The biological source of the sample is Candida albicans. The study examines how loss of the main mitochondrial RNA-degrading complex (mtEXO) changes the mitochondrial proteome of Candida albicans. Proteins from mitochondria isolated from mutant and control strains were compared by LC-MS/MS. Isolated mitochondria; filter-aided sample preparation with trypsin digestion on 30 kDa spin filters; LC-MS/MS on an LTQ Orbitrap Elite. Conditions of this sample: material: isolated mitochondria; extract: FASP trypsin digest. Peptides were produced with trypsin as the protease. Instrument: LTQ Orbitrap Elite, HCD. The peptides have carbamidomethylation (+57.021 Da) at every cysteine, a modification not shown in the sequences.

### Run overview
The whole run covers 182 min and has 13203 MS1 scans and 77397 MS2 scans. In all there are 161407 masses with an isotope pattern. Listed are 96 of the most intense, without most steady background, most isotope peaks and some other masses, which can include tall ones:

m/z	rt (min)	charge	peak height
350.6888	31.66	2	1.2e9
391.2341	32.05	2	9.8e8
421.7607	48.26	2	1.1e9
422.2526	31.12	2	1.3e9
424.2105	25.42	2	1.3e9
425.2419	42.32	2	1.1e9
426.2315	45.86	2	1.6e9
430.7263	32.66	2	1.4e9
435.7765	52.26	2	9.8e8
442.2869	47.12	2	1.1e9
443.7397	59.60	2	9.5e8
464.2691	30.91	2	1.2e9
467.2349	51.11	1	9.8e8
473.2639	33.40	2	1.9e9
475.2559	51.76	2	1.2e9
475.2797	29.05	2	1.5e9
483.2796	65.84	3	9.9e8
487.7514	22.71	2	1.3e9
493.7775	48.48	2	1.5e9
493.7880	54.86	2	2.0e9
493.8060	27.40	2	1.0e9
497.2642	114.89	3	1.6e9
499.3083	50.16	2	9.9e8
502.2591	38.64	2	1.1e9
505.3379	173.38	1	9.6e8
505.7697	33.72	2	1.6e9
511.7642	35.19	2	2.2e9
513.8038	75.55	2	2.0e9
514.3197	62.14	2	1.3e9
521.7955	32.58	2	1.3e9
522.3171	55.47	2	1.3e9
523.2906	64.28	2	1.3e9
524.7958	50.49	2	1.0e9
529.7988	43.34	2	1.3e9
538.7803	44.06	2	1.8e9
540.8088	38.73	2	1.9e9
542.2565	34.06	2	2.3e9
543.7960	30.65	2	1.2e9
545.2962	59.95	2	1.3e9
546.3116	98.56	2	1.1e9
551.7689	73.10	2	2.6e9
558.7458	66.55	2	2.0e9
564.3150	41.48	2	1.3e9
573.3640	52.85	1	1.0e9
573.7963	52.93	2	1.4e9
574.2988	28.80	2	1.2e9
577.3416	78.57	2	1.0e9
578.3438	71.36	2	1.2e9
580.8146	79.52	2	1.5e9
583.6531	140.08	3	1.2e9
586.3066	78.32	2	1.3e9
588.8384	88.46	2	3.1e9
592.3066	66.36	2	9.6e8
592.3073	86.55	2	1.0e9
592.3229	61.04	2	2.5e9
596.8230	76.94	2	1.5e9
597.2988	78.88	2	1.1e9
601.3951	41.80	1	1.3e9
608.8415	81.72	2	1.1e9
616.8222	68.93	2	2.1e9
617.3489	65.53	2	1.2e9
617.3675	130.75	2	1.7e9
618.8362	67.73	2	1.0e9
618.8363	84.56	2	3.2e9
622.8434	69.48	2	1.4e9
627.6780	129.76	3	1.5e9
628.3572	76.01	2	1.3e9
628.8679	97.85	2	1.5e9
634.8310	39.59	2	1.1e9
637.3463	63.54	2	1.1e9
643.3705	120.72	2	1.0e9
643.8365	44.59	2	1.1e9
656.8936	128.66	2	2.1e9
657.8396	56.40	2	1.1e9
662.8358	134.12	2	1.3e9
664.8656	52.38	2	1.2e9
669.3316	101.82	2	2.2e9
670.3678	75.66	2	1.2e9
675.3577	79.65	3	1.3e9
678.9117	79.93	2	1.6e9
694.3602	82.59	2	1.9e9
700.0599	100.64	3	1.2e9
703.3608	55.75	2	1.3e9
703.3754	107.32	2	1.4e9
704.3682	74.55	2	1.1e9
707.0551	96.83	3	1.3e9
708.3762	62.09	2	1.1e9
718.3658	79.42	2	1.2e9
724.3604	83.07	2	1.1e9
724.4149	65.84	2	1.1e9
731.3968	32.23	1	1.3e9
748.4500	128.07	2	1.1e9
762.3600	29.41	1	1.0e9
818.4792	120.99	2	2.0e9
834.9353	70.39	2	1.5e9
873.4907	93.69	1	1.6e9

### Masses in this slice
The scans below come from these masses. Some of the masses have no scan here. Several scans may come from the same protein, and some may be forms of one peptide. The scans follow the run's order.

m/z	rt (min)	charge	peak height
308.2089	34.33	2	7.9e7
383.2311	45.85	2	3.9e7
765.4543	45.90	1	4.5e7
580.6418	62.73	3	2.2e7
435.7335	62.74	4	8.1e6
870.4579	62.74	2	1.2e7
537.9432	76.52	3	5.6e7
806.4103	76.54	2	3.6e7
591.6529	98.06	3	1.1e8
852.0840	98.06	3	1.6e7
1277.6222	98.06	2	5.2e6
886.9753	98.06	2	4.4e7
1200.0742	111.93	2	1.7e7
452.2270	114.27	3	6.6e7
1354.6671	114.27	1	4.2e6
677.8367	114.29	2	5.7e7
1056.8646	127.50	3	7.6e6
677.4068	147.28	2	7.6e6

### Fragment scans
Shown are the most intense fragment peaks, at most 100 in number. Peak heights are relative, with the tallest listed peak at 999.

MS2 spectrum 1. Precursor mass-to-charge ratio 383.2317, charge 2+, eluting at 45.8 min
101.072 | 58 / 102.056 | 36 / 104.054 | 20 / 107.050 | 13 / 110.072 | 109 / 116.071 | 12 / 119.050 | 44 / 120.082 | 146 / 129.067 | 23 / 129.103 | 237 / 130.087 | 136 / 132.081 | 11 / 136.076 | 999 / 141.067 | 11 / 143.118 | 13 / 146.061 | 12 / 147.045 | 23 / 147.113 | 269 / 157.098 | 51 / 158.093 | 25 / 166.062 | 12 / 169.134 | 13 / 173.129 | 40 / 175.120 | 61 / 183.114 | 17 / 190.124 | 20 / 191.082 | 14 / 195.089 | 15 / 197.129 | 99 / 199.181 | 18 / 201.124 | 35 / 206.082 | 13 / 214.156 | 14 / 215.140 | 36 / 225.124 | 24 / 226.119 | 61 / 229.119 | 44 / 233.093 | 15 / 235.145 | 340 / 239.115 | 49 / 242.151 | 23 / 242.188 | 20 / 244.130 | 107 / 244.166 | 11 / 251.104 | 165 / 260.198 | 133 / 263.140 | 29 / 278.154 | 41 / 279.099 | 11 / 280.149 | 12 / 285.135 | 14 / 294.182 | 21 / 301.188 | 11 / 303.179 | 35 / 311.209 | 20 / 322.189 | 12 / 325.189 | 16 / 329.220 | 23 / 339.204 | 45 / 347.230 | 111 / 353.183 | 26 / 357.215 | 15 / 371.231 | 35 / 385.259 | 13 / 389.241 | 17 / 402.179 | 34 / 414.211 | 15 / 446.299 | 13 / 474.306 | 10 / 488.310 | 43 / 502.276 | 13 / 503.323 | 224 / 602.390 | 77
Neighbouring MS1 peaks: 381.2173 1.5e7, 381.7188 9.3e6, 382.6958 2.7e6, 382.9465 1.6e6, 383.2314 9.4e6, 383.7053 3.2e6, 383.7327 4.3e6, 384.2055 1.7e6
Rank 1: YVGVSLK
Probability correct: 99%
Interpreted peaks: 129.103 -> y1-18; 130.087 -> y1-17; 136.076 -> immonium Y; 147.113 -> y1; 157.098 -> internal VG; 173.129 -> internal SL-28; 183.114 -> internal SL-18; 201.124 -> internal SL; 215.140 -> y4-17^2; 226.119 -> internal GVS-18; 235.145 -> a2; 242.188 -> y2-18; 244.130 -> internal GVS; 260.198 -> y2; 263.140 -> b2; 329.220 -> y3-18; 347.230 -> y3; 357.215 -> internal GVSL; 446.299 -> y4; 503.323 -> y5; 602.390 -> y6

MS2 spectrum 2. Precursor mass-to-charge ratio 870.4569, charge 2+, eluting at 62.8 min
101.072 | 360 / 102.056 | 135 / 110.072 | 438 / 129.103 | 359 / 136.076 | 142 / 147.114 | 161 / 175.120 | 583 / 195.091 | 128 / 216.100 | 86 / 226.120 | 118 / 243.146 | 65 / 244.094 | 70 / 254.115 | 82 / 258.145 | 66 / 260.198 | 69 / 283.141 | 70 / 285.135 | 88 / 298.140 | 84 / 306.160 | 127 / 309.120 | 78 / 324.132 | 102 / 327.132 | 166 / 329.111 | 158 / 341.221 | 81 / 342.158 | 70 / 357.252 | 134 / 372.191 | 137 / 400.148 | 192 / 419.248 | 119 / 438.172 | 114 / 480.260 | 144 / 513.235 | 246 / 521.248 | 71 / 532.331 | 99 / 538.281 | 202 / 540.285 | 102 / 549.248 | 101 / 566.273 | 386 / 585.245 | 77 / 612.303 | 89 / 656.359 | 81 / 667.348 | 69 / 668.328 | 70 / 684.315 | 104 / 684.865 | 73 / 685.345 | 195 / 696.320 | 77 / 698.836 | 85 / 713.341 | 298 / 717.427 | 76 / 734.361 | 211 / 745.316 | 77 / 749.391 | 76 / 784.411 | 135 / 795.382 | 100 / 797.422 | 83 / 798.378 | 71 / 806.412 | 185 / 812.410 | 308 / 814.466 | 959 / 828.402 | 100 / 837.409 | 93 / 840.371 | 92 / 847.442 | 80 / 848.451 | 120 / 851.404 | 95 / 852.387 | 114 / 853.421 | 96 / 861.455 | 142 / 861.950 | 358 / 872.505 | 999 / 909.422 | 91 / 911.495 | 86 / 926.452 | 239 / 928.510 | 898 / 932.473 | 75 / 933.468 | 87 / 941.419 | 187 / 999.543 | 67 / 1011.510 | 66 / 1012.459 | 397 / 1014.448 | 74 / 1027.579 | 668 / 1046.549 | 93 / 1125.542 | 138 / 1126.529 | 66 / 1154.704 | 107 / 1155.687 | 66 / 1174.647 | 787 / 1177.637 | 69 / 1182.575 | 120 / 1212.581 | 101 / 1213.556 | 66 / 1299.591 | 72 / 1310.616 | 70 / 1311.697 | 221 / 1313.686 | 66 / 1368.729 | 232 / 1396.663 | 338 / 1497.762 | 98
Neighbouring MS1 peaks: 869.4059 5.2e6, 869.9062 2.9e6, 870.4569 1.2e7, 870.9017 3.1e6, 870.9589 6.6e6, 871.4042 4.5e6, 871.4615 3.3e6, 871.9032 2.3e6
Rank 1: KNEGHFVNPGQIIMR
Probability correct: 99%
Interpreted peaks: 101.072 -> immonium Q; 102.056 -> immonium E; 110.072 -> immonium H; 175.120 -> y1; 216.100 -> internal NE-28; 226.120 -> b2-17; 243.146 -> b2; 244.094 -> internal NE; 283.141 -> internal PGQ; 285.135 -> internal HF; 306.160 -> y2; 324.132 -> internal EGH; 342.158 -> internal GHF; 372.191 -> b3; 419.248 -> y3; 438.172 -> internal NEGH; 532.331 -> y4; 549.248 -> b5-17; 566.273 -> b5; 656.359 -> y11^2; 684.865 -> y12^2; 685.345 -> a6; 696.320 -> b6-17; 713.341 -> b6; 749.391 -> y13^2; 784.411 -> a7; 795.382 -> b7-17; 806.412 -> y14^2; 812.410 -> b7; 814.466 -> y7; 861.455 -> prec-18^2; 861.950 -> prec-17^2; 909.422 -> b8-17; 926.452 -> b8; 928.510 -> y8; 1027.579 -> y9; 1174.647 -> y10; 1311.697 -> y11; 1368.729 -> y12; 1497.762 -> y13

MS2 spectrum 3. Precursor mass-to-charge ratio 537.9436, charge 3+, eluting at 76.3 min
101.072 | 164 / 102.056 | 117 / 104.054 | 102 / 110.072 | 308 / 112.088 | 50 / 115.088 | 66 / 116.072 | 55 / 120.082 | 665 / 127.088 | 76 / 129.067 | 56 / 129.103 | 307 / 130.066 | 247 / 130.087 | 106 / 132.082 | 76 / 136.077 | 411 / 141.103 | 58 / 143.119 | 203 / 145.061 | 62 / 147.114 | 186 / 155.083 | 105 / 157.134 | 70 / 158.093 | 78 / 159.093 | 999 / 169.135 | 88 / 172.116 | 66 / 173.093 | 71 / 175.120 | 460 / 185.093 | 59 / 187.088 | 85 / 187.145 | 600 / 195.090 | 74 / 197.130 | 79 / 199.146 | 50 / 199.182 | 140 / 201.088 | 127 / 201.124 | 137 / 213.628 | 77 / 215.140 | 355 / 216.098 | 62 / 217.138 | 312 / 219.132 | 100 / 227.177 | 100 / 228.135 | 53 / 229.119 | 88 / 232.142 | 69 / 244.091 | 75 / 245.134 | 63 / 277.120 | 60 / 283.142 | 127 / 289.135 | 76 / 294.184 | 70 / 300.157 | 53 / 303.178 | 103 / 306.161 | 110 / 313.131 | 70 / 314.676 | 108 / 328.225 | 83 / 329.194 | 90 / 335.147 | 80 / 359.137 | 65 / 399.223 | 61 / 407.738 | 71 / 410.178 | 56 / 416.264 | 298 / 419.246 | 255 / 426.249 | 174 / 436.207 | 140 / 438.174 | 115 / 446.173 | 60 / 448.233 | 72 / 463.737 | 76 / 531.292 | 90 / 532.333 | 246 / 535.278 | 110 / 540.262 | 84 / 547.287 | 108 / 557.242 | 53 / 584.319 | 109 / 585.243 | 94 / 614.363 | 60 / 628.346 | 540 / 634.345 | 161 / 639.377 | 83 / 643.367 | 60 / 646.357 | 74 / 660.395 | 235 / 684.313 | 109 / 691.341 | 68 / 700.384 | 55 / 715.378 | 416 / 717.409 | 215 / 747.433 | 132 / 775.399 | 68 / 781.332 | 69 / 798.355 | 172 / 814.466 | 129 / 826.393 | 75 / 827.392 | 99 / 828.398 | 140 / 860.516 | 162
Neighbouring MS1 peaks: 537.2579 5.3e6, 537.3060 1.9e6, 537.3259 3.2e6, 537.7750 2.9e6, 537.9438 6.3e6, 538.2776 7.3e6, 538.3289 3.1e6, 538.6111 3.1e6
Against scan 2, the neutral mass is about 128.09 Da lighter. The peaks in common include that scan's y1, y2, y3, y4 and y7. Shifted by that mass: scan 2's b5 to 438.174 (b4 here), b6 to 585.243 (b5 here), b7 to 684.313 (b6 here), b8 to 798.355 (b7 here).
Rank 1: NEGHFVNPGQIIMR
Probability correct: 99%
Interpreted peaks: 101.072 -> immonium Q; 102.056 -> immonium E; 104.054 -> immonium M; 110.072 -> immonium H; 112.088 -> immonium R-17; 120.082 -> immonium F; 158.093 -> y1-17; 175.120 -> y1; 216.098 -> a2; 244.091 -> b2; 283.142 -> internal PGQ; 289.135 -> y2-17; 306.161 -> y2; 399.223 -> y7-17^2; 407.738 -> y7^2; 410.178 -> a4; 419.246 -> y3; 438.174 -> b4; 532.333 -> y4; 585.243 -> b5; 643.367 -> y5-17; 660.395 -> y5; 684.313 -> b6; 700.384 -> y6-17; 717.409 -> y6; 781.332 -> b7-17; 798.355 -> b7; 814.466 -> y7
Likely also present: TLLIVVSSDK [z=2] - 147.114 -> y1; 215.140 -> b2; 328.225 -> b3; 436.207 -> y4; 535.278 -> y5; 634.345 -> y6; 747.433 -> y7; 860.516 -> y8

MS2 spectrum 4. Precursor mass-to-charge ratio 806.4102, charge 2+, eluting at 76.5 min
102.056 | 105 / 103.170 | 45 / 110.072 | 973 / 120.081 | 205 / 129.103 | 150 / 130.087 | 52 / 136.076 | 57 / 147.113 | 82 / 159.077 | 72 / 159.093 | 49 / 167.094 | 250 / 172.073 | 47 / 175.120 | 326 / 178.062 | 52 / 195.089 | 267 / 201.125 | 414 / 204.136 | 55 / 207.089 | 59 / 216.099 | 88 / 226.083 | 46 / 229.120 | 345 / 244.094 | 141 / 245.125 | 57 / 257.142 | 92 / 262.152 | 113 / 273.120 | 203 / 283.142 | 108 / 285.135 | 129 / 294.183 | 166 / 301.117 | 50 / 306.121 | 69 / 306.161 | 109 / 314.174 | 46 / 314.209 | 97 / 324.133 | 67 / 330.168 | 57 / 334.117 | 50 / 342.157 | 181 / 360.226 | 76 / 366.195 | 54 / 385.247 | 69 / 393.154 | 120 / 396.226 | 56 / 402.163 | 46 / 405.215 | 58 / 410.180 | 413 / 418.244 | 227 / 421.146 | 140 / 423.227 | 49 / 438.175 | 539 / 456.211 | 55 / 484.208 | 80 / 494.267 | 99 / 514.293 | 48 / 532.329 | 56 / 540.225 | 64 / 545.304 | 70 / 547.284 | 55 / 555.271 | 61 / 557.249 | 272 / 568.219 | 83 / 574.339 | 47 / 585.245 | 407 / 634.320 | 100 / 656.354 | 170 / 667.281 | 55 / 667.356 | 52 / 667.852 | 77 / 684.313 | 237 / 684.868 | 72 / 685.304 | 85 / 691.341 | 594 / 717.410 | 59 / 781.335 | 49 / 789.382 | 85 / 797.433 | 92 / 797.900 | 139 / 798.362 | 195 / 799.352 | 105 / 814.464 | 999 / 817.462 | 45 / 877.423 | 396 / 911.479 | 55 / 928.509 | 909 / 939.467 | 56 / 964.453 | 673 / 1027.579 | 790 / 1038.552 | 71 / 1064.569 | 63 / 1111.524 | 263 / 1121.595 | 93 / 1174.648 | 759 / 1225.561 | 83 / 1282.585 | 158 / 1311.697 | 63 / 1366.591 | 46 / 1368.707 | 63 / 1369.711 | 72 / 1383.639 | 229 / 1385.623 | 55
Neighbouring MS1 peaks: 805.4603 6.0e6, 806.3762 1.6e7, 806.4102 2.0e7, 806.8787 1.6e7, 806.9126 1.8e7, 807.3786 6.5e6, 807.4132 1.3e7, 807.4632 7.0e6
The same neutral mass as scan 3, at another charge and at about the same time. Recurring here: scan 3's b5, b6, b7, y1, y2, y4, y6 and y7.
Rank 1: NEGHFVNPGQIIMR
Probability correct: 99%
Interpreted peaks: 102.056 -> immonium E; 110.072 -> immonium H; 120.081 -> immonium F; 167.094 -> internal GH-28; 175.120 -> y1; 195.089 -> internal GH; 216.099 -> a2; 226.083 -> b2-18; 244.094 -> b2; 257.142 -> internal HF-28; 273.120 -> a3; 283.142 -> internal PGQ; 285.135 -> internal HF; 301.117 -> b3; 306.121 -> internal EGH-18; 306.161 -> y2; 324.133 -> internal EGH; 342.157 -> internal GHF; 396.226 -> internal PGQI; 410.180 -> a4; 421.146 -> b4-17; 438.175 -> b4; 514.293 -> y9^2; 532.329 -> y4; 557.249 -> a5; 568.219 -> b5-17; 585.245 -> b5; 656.354 -> y11^2; 667.281 -> b6-17; 684.313 -> b6; 684.868 -> y12^2; 717.410 -> y6; 781.335 -> b7-17; 797.433 -> y7-17; 797.900 -> prec-17^2; 798.362 -> b7; 814.464 -> y7; 911.479 -> y8-17; 928.509 -> y8; 1027.579 -> y9; 1174.648 -> y10; 1311.697 -> y11
Likely also present: VETGNFSWGSEGVSR [z=2] - 229.120 -> b2; 262.152 -> y2; 330.168 -> b3; 418.244 -> y4; 547.284 -> y5; 634.320 -> y6; 691.341 -> y7; 877.423 -> y8; 964.453 -> y9; 1111.524 -> y10; 1225.561 -> y11; 1282.585 -> y12; 1383.639 -> y13

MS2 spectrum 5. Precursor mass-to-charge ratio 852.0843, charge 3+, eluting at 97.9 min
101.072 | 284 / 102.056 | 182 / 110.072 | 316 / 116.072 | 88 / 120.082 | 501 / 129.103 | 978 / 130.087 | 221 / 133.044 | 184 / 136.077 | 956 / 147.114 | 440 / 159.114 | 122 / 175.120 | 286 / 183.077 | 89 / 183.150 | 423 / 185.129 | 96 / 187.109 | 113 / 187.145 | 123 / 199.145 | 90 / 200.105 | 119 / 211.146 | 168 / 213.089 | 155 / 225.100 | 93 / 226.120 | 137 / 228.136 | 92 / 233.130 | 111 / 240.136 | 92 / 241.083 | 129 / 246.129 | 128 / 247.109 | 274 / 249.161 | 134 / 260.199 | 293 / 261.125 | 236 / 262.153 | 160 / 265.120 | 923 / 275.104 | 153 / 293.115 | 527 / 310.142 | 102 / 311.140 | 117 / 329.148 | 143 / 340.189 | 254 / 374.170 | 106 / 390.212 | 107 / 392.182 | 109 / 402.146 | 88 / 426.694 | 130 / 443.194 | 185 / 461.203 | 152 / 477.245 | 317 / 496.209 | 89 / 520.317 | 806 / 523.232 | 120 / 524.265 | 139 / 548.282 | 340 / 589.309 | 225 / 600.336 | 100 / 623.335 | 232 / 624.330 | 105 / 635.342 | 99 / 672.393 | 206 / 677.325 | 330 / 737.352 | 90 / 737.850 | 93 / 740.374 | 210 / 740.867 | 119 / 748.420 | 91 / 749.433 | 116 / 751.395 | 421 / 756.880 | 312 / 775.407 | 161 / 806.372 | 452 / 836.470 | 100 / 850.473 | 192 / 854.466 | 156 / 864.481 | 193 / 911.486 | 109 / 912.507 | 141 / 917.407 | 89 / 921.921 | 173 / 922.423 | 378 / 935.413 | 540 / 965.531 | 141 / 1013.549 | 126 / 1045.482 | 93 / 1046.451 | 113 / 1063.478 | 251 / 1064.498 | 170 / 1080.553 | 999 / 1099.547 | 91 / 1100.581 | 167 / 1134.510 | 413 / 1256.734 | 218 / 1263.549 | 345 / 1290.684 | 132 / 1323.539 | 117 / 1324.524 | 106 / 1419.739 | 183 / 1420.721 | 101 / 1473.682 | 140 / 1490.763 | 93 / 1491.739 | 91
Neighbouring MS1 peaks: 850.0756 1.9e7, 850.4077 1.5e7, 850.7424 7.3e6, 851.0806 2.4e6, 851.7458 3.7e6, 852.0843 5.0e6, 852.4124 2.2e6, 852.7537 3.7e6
Rank 1: RFGYVQITDPIEAQEEEASQSR at M+1
Probability correct: 99%
Interpreted peaks: 101.072 -> immonium Q; 102.056 -> immonium E; 120.082 -> immonium F; 136.077 -> immonium Y; 175.120 -> y1; 262.153 -> y2; 329.148 -> internal EAQ; 340.189 -> internal PIE; 374.170 -> internal ASQS; 390.212 -> y3; 477.245 -> y4; 523.232 -> y9-18^2; 524.265 -> b4; 548.282 -> y5; 589.309 -> b10^2; 623.335 -> b5; 677.325 -> y6; 737.352 -> y13^2; 737.850 -> y13^2+i; 751.395 -> b6; 806.372 -> y7; 864.481 -> b7; 917.407 -> y8-18; 935.413 -> y8; 965.531 -> b8; 1046.451 -> y9-17; 1063.478 -> y9; 1080.553 -> b9; 1134.510 -> y10; 1263.549 -> y11; 1290.684 -> b11; 1419.739 -> b12; 1473.682 -> y13; 1490.763 -> b13

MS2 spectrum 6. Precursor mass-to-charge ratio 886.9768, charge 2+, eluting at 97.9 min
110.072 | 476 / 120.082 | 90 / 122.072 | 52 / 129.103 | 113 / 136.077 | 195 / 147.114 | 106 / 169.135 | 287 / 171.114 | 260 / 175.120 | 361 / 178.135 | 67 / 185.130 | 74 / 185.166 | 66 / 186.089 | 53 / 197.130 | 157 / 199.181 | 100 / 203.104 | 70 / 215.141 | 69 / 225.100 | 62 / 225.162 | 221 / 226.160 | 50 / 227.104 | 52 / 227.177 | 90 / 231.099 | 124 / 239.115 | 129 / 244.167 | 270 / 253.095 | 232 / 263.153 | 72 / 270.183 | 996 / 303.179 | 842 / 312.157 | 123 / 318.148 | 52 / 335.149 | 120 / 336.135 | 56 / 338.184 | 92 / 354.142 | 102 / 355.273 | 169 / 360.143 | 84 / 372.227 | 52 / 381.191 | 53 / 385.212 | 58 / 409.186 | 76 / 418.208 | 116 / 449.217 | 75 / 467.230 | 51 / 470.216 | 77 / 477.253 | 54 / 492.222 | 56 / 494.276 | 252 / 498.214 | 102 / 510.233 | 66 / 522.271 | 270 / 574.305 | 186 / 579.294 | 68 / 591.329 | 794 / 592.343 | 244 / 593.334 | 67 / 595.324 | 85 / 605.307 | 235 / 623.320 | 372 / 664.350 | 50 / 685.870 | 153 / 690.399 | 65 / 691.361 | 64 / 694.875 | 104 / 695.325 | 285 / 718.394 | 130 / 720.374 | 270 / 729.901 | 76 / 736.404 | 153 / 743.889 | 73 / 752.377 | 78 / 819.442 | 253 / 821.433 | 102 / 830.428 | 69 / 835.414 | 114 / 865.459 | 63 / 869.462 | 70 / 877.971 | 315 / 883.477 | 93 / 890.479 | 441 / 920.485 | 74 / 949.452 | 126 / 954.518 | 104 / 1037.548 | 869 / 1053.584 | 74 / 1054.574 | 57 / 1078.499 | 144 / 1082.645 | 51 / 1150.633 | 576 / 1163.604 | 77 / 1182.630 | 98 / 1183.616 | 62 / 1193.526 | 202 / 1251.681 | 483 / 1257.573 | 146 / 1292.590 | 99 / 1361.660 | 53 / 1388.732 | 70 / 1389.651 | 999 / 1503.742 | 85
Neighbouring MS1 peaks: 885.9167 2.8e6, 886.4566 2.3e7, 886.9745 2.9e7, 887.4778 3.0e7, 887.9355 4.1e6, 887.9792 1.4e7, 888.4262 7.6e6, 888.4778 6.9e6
Rank 1: IGVDHTIFAVEPGYVR
Probability correct: 99%
Interpreted peaks: 110.072 -> immonium H; 120.082 -> immonium F; 136.077 -> immonium Y; 171.114 -> b2; 175.120 -> y1; 197.130 -> internal TI-18; 215.141 -> internal TI; 225.100 -> internal DH-28; 227.104 -> internal EP; 239.115 -> internal HT; 253.095 -> internal DH; 270.183 -> b3; 318.148 -> internal PGY; 336.135 -> internal DHT-18; 354.142 -> internal DHT; 385.212 -> b4; 409.186 -> internal GVDH; 467.230 -> internal DHTI; 477.253 -> y4-17; 494.276 -> y4; 522.271 -> b5; 574.305 -> y5-17; 591.329 -> y5; 595.324 -> a6; 605.307 -> b6-18; 623.320 -> b6; 685.870 -> y12-18^2; 694.875 -> y12^2; 718.394 -> b7-18; 720.374 -> y6; 736.404 -> b7; 819.442 -> y7; 821.433 -> y15-18^2; 830.428 -> y15^2; 865.459 -> b8-18; 877.971 -> prec-18^2; 883.477 -> b8; 890.479 -> y8; 954.518 -> b9; 1037.548 -> y9; 1053.584 -> b10; 1150.633 -> y10; 1182.630 -> b11; 1251.681 -> y11; 1388.732 -> y12

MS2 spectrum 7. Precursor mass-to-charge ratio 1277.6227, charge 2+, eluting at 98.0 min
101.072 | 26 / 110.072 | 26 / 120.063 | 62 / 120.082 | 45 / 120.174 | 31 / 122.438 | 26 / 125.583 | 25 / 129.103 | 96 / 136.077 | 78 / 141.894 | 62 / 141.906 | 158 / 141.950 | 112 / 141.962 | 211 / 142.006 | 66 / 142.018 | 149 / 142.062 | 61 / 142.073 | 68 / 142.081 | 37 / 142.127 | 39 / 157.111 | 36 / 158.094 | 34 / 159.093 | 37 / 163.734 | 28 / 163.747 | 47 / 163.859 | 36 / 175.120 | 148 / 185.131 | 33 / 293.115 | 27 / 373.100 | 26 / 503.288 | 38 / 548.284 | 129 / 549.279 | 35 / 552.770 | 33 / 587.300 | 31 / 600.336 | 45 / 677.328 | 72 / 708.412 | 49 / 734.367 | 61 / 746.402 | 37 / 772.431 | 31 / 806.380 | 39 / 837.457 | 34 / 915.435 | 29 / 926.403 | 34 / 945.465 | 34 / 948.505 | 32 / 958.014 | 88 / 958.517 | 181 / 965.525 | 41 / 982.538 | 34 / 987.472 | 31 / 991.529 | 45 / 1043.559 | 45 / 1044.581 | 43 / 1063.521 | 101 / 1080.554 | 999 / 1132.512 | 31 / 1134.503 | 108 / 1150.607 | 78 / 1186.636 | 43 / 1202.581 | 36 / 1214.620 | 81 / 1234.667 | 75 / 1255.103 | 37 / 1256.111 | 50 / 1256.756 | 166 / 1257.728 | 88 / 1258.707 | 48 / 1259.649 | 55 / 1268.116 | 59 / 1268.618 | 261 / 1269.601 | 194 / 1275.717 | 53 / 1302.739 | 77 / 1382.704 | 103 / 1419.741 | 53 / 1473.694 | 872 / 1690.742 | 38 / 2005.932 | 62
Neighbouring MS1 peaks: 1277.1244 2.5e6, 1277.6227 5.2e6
Rank 1: RFGYVQITDPIEAQEEEASQSR at M+1
Probability correct: 90%
Interpreted peaks: 101.072 -> immonium Q; 120.082 -> immonium F; 136.077 -> immonium Y; 157.111 -> y1-18; 158.094 -> y1-17; 175.120 -> y1; 548.284 -> y5; 677.328 -> y6; 734.367 -> b6-17; 806.380 -> y7; 948.505 -> b8-17; 965.525 -> b8; 1063.521 -> b9-17; 1080.554 -> b9; 1134.503 -> y10; 1268.116 -> prec-18^2; 1268.618 -> prec-17^2; 1419.741 -> b12; 1473.694 -> y13

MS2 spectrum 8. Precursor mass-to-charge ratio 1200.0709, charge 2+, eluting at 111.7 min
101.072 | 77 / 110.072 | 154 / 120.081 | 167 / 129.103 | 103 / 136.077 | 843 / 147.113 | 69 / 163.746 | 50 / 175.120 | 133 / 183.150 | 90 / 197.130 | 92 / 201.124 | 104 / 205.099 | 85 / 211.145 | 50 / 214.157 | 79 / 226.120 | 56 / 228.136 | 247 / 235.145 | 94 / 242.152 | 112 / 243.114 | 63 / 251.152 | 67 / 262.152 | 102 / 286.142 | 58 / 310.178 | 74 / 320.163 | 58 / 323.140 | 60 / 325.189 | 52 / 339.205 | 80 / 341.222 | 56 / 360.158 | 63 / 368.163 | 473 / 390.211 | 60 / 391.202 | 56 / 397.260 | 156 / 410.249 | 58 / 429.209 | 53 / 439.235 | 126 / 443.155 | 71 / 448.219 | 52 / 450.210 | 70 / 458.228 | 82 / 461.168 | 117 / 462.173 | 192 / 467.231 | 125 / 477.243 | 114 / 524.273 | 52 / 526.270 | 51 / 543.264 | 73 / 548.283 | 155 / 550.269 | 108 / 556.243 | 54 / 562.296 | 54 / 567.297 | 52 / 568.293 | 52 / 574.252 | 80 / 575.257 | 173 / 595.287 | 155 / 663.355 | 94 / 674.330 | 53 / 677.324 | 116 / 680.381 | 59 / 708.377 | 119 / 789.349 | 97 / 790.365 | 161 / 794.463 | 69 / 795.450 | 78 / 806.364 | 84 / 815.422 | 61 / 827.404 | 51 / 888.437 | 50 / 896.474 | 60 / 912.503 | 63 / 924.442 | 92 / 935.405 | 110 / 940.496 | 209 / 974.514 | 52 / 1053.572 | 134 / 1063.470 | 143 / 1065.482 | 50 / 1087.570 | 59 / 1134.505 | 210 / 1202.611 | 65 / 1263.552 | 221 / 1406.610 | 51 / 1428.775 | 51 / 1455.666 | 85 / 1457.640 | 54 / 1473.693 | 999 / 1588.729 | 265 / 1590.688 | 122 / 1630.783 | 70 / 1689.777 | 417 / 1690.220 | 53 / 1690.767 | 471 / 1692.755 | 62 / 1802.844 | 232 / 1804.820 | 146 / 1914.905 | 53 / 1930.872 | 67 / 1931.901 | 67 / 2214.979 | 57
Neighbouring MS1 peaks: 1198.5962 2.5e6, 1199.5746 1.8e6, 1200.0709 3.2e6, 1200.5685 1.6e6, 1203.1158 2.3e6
Rank 1: FGYVQITDPIEAQEEEASQSR at M+2
Probability correct: 99%
Interpreted peaks: 101.072 -> immonium Q; 120.081 -> immonium F; 136.077 -> immonium Y; 175.120 -> y1; 183.150 -> internal PI-28; 205.099 -> b2; 211.145 -> internal PI; 214.157 -> internal QI-28; 228.136 -> internal VQ; 242.152 -> internal QI; 262.152 -> y2; 320.163 -> internal GYV; 341.222 -> internal VQI; 368.163 -> b3; 390.211 -> y3; 391.202 -> internal YVQ; 439.235 -> a4; 448.219 -> internal GYVQ; 458.228 -> internal QITD; 467.231 -> b4; 477.243 -> y4; 548.283 -> y5; 567.297 -> a5; 595.287 -> b5; 677.324 -> y6; 680.381 -> a6; 708.377 -> b6; 789.349 -> y7-17; 806.364 -> y7; 924.442 -> b8; 935.405 -> y8; 1063.470 -> y9; 1134.505 -> y10; 1263.552 -> y11; 1455.666 -> y13-18; 1473.693 -> y13; 1588.729 -> y14; 1689.777 -> y15; 1690.767 -> y15+i; 1802.844 -> y16

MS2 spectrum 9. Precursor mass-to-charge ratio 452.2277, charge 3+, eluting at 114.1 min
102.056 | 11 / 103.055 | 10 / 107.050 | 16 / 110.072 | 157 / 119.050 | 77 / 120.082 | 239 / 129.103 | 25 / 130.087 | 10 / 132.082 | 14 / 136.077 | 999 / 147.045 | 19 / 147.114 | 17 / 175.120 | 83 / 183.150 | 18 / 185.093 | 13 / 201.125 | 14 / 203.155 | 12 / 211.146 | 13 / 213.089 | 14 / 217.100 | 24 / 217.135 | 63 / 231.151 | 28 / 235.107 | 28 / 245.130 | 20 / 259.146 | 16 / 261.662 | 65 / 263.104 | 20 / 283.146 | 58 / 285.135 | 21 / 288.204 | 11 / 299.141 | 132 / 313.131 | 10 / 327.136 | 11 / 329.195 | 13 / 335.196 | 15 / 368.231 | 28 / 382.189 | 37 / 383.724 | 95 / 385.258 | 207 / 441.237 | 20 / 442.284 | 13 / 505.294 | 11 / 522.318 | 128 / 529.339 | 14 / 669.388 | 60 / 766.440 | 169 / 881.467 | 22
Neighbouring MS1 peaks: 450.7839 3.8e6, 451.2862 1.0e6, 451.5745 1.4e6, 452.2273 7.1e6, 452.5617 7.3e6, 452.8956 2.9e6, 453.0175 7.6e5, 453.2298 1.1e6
Rank 1: YYFDPFHPLR
Probability correct: 99%
Interpreted peaks: 110.072 -> immonium H; 120.082 -> immonium F; 136.077 -> immonium Y; 175.120 -> y1; 183.150 -> internal PL-28; 185.093 -> internal DP-28; 211.146 -> internal PL; 213.089 -> internal DP; 217.135 -> internal PF-28; 235.107 -> internal FD-28; 245.130 -> internal PF; 261.662 -> y4^2; 263.104 -> internal FD; 285.135 -> internal FH; 288.204 -> y2; 299.141 -> a2; 327.136 -> b2; 335.196 -> y5^2; 368.231 -> y3-17; 382.189 -> internal PFH; 383.724 -> y6^2; 385.258 -> y3; 441.237 -> y7^2; 505.294 -> y4-17; 522.318 -> y4; 669.388 -> y5; 766.440 -> y6; 881.467 -> y7

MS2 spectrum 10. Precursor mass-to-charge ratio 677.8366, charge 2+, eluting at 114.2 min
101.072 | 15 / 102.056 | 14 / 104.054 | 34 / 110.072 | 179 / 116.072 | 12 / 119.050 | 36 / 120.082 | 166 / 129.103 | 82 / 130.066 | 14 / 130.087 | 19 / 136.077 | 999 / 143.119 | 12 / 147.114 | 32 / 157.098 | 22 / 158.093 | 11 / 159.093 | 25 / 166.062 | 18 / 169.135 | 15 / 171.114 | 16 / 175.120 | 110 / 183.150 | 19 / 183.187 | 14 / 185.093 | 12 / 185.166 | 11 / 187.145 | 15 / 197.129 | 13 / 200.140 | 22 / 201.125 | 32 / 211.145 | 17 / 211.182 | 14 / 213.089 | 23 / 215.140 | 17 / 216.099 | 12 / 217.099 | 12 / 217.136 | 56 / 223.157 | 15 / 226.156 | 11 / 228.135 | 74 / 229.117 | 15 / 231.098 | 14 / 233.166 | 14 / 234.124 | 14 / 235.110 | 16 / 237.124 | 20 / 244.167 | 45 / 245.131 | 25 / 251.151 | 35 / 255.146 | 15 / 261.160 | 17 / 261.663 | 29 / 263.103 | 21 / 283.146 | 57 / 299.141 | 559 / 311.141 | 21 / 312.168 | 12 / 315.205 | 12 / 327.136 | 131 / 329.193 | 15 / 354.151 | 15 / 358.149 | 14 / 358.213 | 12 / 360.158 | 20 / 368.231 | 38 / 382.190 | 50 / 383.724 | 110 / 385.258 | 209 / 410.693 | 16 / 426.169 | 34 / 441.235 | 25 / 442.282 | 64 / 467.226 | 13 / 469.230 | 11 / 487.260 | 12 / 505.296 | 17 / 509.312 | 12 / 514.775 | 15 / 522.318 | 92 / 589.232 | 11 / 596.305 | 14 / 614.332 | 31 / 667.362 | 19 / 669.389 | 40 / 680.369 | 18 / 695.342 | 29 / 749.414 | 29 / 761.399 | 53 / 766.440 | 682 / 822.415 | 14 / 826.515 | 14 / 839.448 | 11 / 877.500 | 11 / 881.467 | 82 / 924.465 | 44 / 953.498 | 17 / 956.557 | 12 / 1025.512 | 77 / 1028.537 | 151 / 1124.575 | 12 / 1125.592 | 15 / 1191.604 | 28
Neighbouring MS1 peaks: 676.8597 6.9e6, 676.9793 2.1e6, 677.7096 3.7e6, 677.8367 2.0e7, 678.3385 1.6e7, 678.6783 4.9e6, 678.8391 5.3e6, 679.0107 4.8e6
The same neutral mass as scan 9, in a different charge state and at about the same time. The peaks in common include that scan's y1, y3, y4, y5, y6, y6^2, y7 and y7^2.
Rank 1: YYFDPFHPLR
Probability correct: 99%
Interpreted peaks: 110.072 -> immonium H; 120.082 -> immonium F; 136.077 -> immonium Y; 158.093 -> y1-17; 175.120 -> y1; 183.150 -> internal PL-28; 185.093 -> internal DP-28; 211.145 -> internal PL; 213.089 -> internal DP; 217.136 -> internal PF-28; 235.110 -> internal FD-28; 245.131 -> internal PF; 263.103 -> internal FD; 283.146 -> internal YF-28; 299.141 -> a2; 311.141 -> internal YF; 327.136 -> b2; 360.158 -> internal FDP; 368.231 -> y3-17; 382.190 -> internal PFH; 383.724 -> y6^2; 385.258 -> y3; 426.169 -> internal YFD; 441.235 -> y7^2; 505.296 -> y4-17; 514.775 -> y8^2; 522.318 -> y4; 589.232 -> b4; 596.305 -> y9^2; 669.389 -> y5; 749.414 -> y6-17; 766.440 -> y6; 881.467 -> y7; 1028.537 -> y8; 1191.604 -> y9
Likely also present: GGIVTYFGDIGPR [z=2] - 228.135 -> b3; 329.193 -> y3; 442.282 -> y4; 614.332 -> y6; 761.399 -> y7; 924.465 -> y8; 1025.512 -> y9; 1124.575 -> y10

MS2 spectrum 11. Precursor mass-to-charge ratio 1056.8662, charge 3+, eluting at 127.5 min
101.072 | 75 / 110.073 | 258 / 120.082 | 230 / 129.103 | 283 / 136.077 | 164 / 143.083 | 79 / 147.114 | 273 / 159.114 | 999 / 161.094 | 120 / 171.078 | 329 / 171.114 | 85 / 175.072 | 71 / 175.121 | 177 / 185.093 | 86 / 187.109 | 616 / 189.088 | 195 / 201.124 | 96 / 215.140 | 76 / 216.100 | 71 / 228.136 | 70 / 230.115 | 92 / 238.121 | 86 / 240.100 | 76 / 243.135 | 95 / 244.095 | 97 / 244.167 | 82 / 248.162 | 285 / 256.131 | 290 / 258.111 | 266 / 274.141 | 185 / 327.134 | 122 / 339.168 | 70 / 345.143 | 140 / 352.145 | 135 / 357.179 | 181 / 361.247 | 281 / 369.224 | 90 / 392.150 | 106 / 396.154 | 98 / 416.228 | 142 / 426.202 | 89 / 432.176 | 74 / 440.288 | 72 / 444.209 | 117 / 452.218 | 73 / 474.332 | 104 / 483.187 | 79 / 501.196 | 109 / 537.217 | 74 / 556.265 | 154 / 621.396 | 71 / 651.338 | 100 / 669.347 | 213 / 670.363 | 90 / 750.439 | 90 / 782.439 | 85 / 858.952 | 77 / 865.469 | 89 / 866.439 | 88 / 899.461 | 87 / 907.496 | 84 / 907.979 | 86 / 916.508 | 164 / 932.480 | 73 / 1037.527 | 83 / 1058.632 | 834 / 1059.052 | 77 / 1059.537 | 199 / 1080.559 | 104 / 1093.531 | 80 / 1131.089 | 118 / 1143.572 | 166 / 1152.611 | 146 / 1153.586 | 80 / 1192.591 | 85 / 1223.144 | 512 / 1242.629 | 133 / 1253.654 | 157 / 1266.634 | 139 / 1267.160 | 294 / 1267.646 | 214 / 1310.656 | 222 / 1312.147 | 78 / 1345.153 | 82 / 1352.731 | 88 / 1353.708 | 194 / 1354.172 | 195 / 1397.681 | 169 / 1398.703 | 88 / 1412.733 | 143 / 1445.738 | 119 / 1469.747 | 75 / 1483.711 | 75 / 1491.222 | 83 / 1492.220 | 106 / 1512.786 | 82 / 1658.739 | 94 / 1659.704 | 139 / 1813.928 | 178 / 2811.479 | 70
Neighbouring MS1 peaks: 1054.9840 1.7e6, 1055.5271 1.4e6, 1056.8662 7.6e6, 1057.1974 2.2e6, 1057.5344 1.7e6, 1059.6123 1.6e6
Rank 1: SVSTSSSSPSTSTASPHNLVTSSIDEFIITK at M+1
Probability correct: 98%
Interpreted peaks: 110.073 -> immonium H; 120.082 -> immonium F; 129.103 -> y1-18; 147.114 -> y1; 159.114 -> a2; 187.109 -> b2; 248.162 -> y2; 256.131 -> b3-18; 274.141 -> b3; 357.179 -> b4-18; 361.247 -> y3; 444.209 -> b5-18; 474.332 -> y4; 621.396 -> y5; 750.439 -> y6; 858.952 -> y15^2; 865.469 -> y7; 907.496 -> y16^2; 1080.559 -> y20^2; 1131.089 -> y21^2; 1152.611 -> y10; 1223.144 -> y23^2; 1253.654 -> y11; 1266.634 -> y24^2; 1345.153 -> y26-17^2; 1352.731 -> y12; 1491.222 -> y29^2

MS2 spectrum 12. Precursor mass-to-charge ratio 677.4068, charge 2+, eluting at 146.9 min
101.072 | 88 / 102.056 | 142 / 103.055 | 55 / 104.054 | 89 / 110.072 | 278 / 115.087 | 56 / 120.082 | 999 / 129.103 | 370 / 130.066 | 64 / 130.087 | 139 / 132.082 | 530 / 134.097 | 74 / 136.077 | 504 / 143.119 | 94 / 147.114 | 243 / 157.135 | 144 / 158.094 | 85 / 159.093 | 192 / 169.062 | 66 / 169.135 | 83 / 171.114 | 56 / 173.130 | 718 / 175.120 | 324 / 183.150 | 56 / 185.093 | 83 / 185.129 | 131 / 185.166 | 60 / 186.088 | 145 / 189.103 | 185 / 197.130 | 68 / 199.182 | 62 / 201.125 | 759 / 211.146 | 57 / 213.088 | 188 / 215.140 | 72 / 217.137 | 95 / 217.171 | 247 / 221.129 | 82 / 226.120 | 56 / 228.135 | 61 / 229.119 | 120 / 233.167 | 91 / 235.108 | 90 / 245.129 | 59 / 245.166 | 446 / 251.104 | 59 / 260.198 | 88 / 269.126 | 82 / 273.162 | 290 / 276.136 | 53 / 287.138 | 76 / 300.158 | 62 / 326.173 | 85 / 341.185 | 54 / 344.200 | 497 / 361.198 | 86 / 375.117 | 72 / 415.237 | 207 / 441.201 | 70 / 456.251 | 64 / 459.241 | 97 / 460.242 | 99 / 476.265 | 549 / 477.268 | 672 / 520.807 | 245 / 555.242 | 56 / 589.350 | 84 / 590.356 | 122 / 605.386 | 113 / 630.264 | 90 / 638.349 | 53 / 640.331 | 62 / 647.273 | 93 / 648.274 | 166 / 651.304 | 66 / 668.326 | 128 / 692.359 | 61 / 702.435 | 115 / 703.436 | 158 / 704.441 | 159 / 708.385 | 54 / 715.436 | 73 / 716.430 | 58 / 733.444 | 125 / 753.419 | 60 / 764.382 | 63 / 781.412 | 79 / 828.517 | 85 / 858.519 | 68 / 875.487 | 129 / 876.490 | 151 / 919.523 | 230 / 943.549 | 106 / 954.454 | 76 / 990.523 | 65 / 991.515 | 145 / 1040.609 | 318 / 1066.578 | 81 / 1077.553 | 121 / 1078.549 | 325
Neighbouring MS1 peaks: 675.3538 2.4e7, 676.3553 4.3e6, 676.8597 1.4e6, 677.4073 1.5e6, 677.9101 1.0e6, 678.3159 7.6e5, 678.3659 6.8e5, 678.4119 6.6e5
Rank 1: SIIPDIDNLLIK
Probability correct: 99%
Interpreted peaks: 129.103 -> y1-18; 130.087 -> y1-17; 147.114 -> y1; 173.130 -> a2; 201.125 -> b2; 260.198 -> y2; 520.807 -> y9^2; 715.436 -> y6; 828.517 -> y7; 943.549 -> y8; 1040.609 -> y9

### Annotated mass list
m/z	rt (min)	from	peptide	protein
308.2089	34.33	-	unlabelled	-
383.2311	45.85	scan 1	YVGVSLK	MRP7
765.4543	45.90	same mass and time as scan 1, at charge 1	YVGVSLK	MRP7
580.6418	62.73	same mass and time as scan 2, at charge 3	KNEGHFVNPGQIIMR	MRP7
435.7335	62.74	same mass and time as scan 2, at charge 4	KNEGHFVNPGQIIMR	MRP7
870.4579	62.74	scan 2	KNEGHFVNPGQIIMR	MRP7
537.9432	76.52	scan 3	NEGHFVNPGQIIMR	MRP7
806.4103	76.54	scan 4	NEGHFVNPGQIIMR	MRP7
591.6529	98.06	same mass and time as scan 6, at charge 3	IGVDHTIFAVEPGYVR	MRP7
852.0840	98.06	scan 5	RFGYVQITDPIEAQEEEASQSR at M+1	MRP7
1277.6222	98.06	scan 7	RFGYVQITDPIEAQEEEASQSR at M+1	MRP7
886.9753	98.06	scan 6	IGVDHTIFAVEPGYVR	MRP7
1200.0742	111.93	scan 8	FGYVQITDPIEAQEEEASQSR at M+2	MRP7
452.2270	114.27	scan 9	YYFDPFHPLR	MRP7
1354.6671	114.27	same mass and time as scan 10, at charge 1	YYFDPFHPLR	MRP7
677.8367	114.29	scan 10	YYFDPFHPLR	MRP7
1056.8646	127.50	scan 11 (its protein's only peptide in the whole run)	SVSTSSSSPSTSTASPHNLVTSSIDEFIITK at M+1	AGE1 (rests on one peptide)
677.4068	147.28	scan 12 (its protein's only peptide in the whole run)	SIIPDIDNLLIK	AGE1 (rests on one peptide)

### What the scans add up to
- Scans 1, 2, 3, 4, 5, 6, 7, 8, 9 and 10: 7 peptides of Large ribosomal subunit protein bL27m (MRP7, A0A1D8PRG0). These scans cover residues 55-69, 83-108, 110-116 and 132-153 of its 389 residues.
- Scans 11 and 12: 2 peptides of ADP-ribosylation factor GTPase-activating protein (AGE1, A0A1D8PD25). These scans cover residues 509-539 and 833-844 of its 958 residues.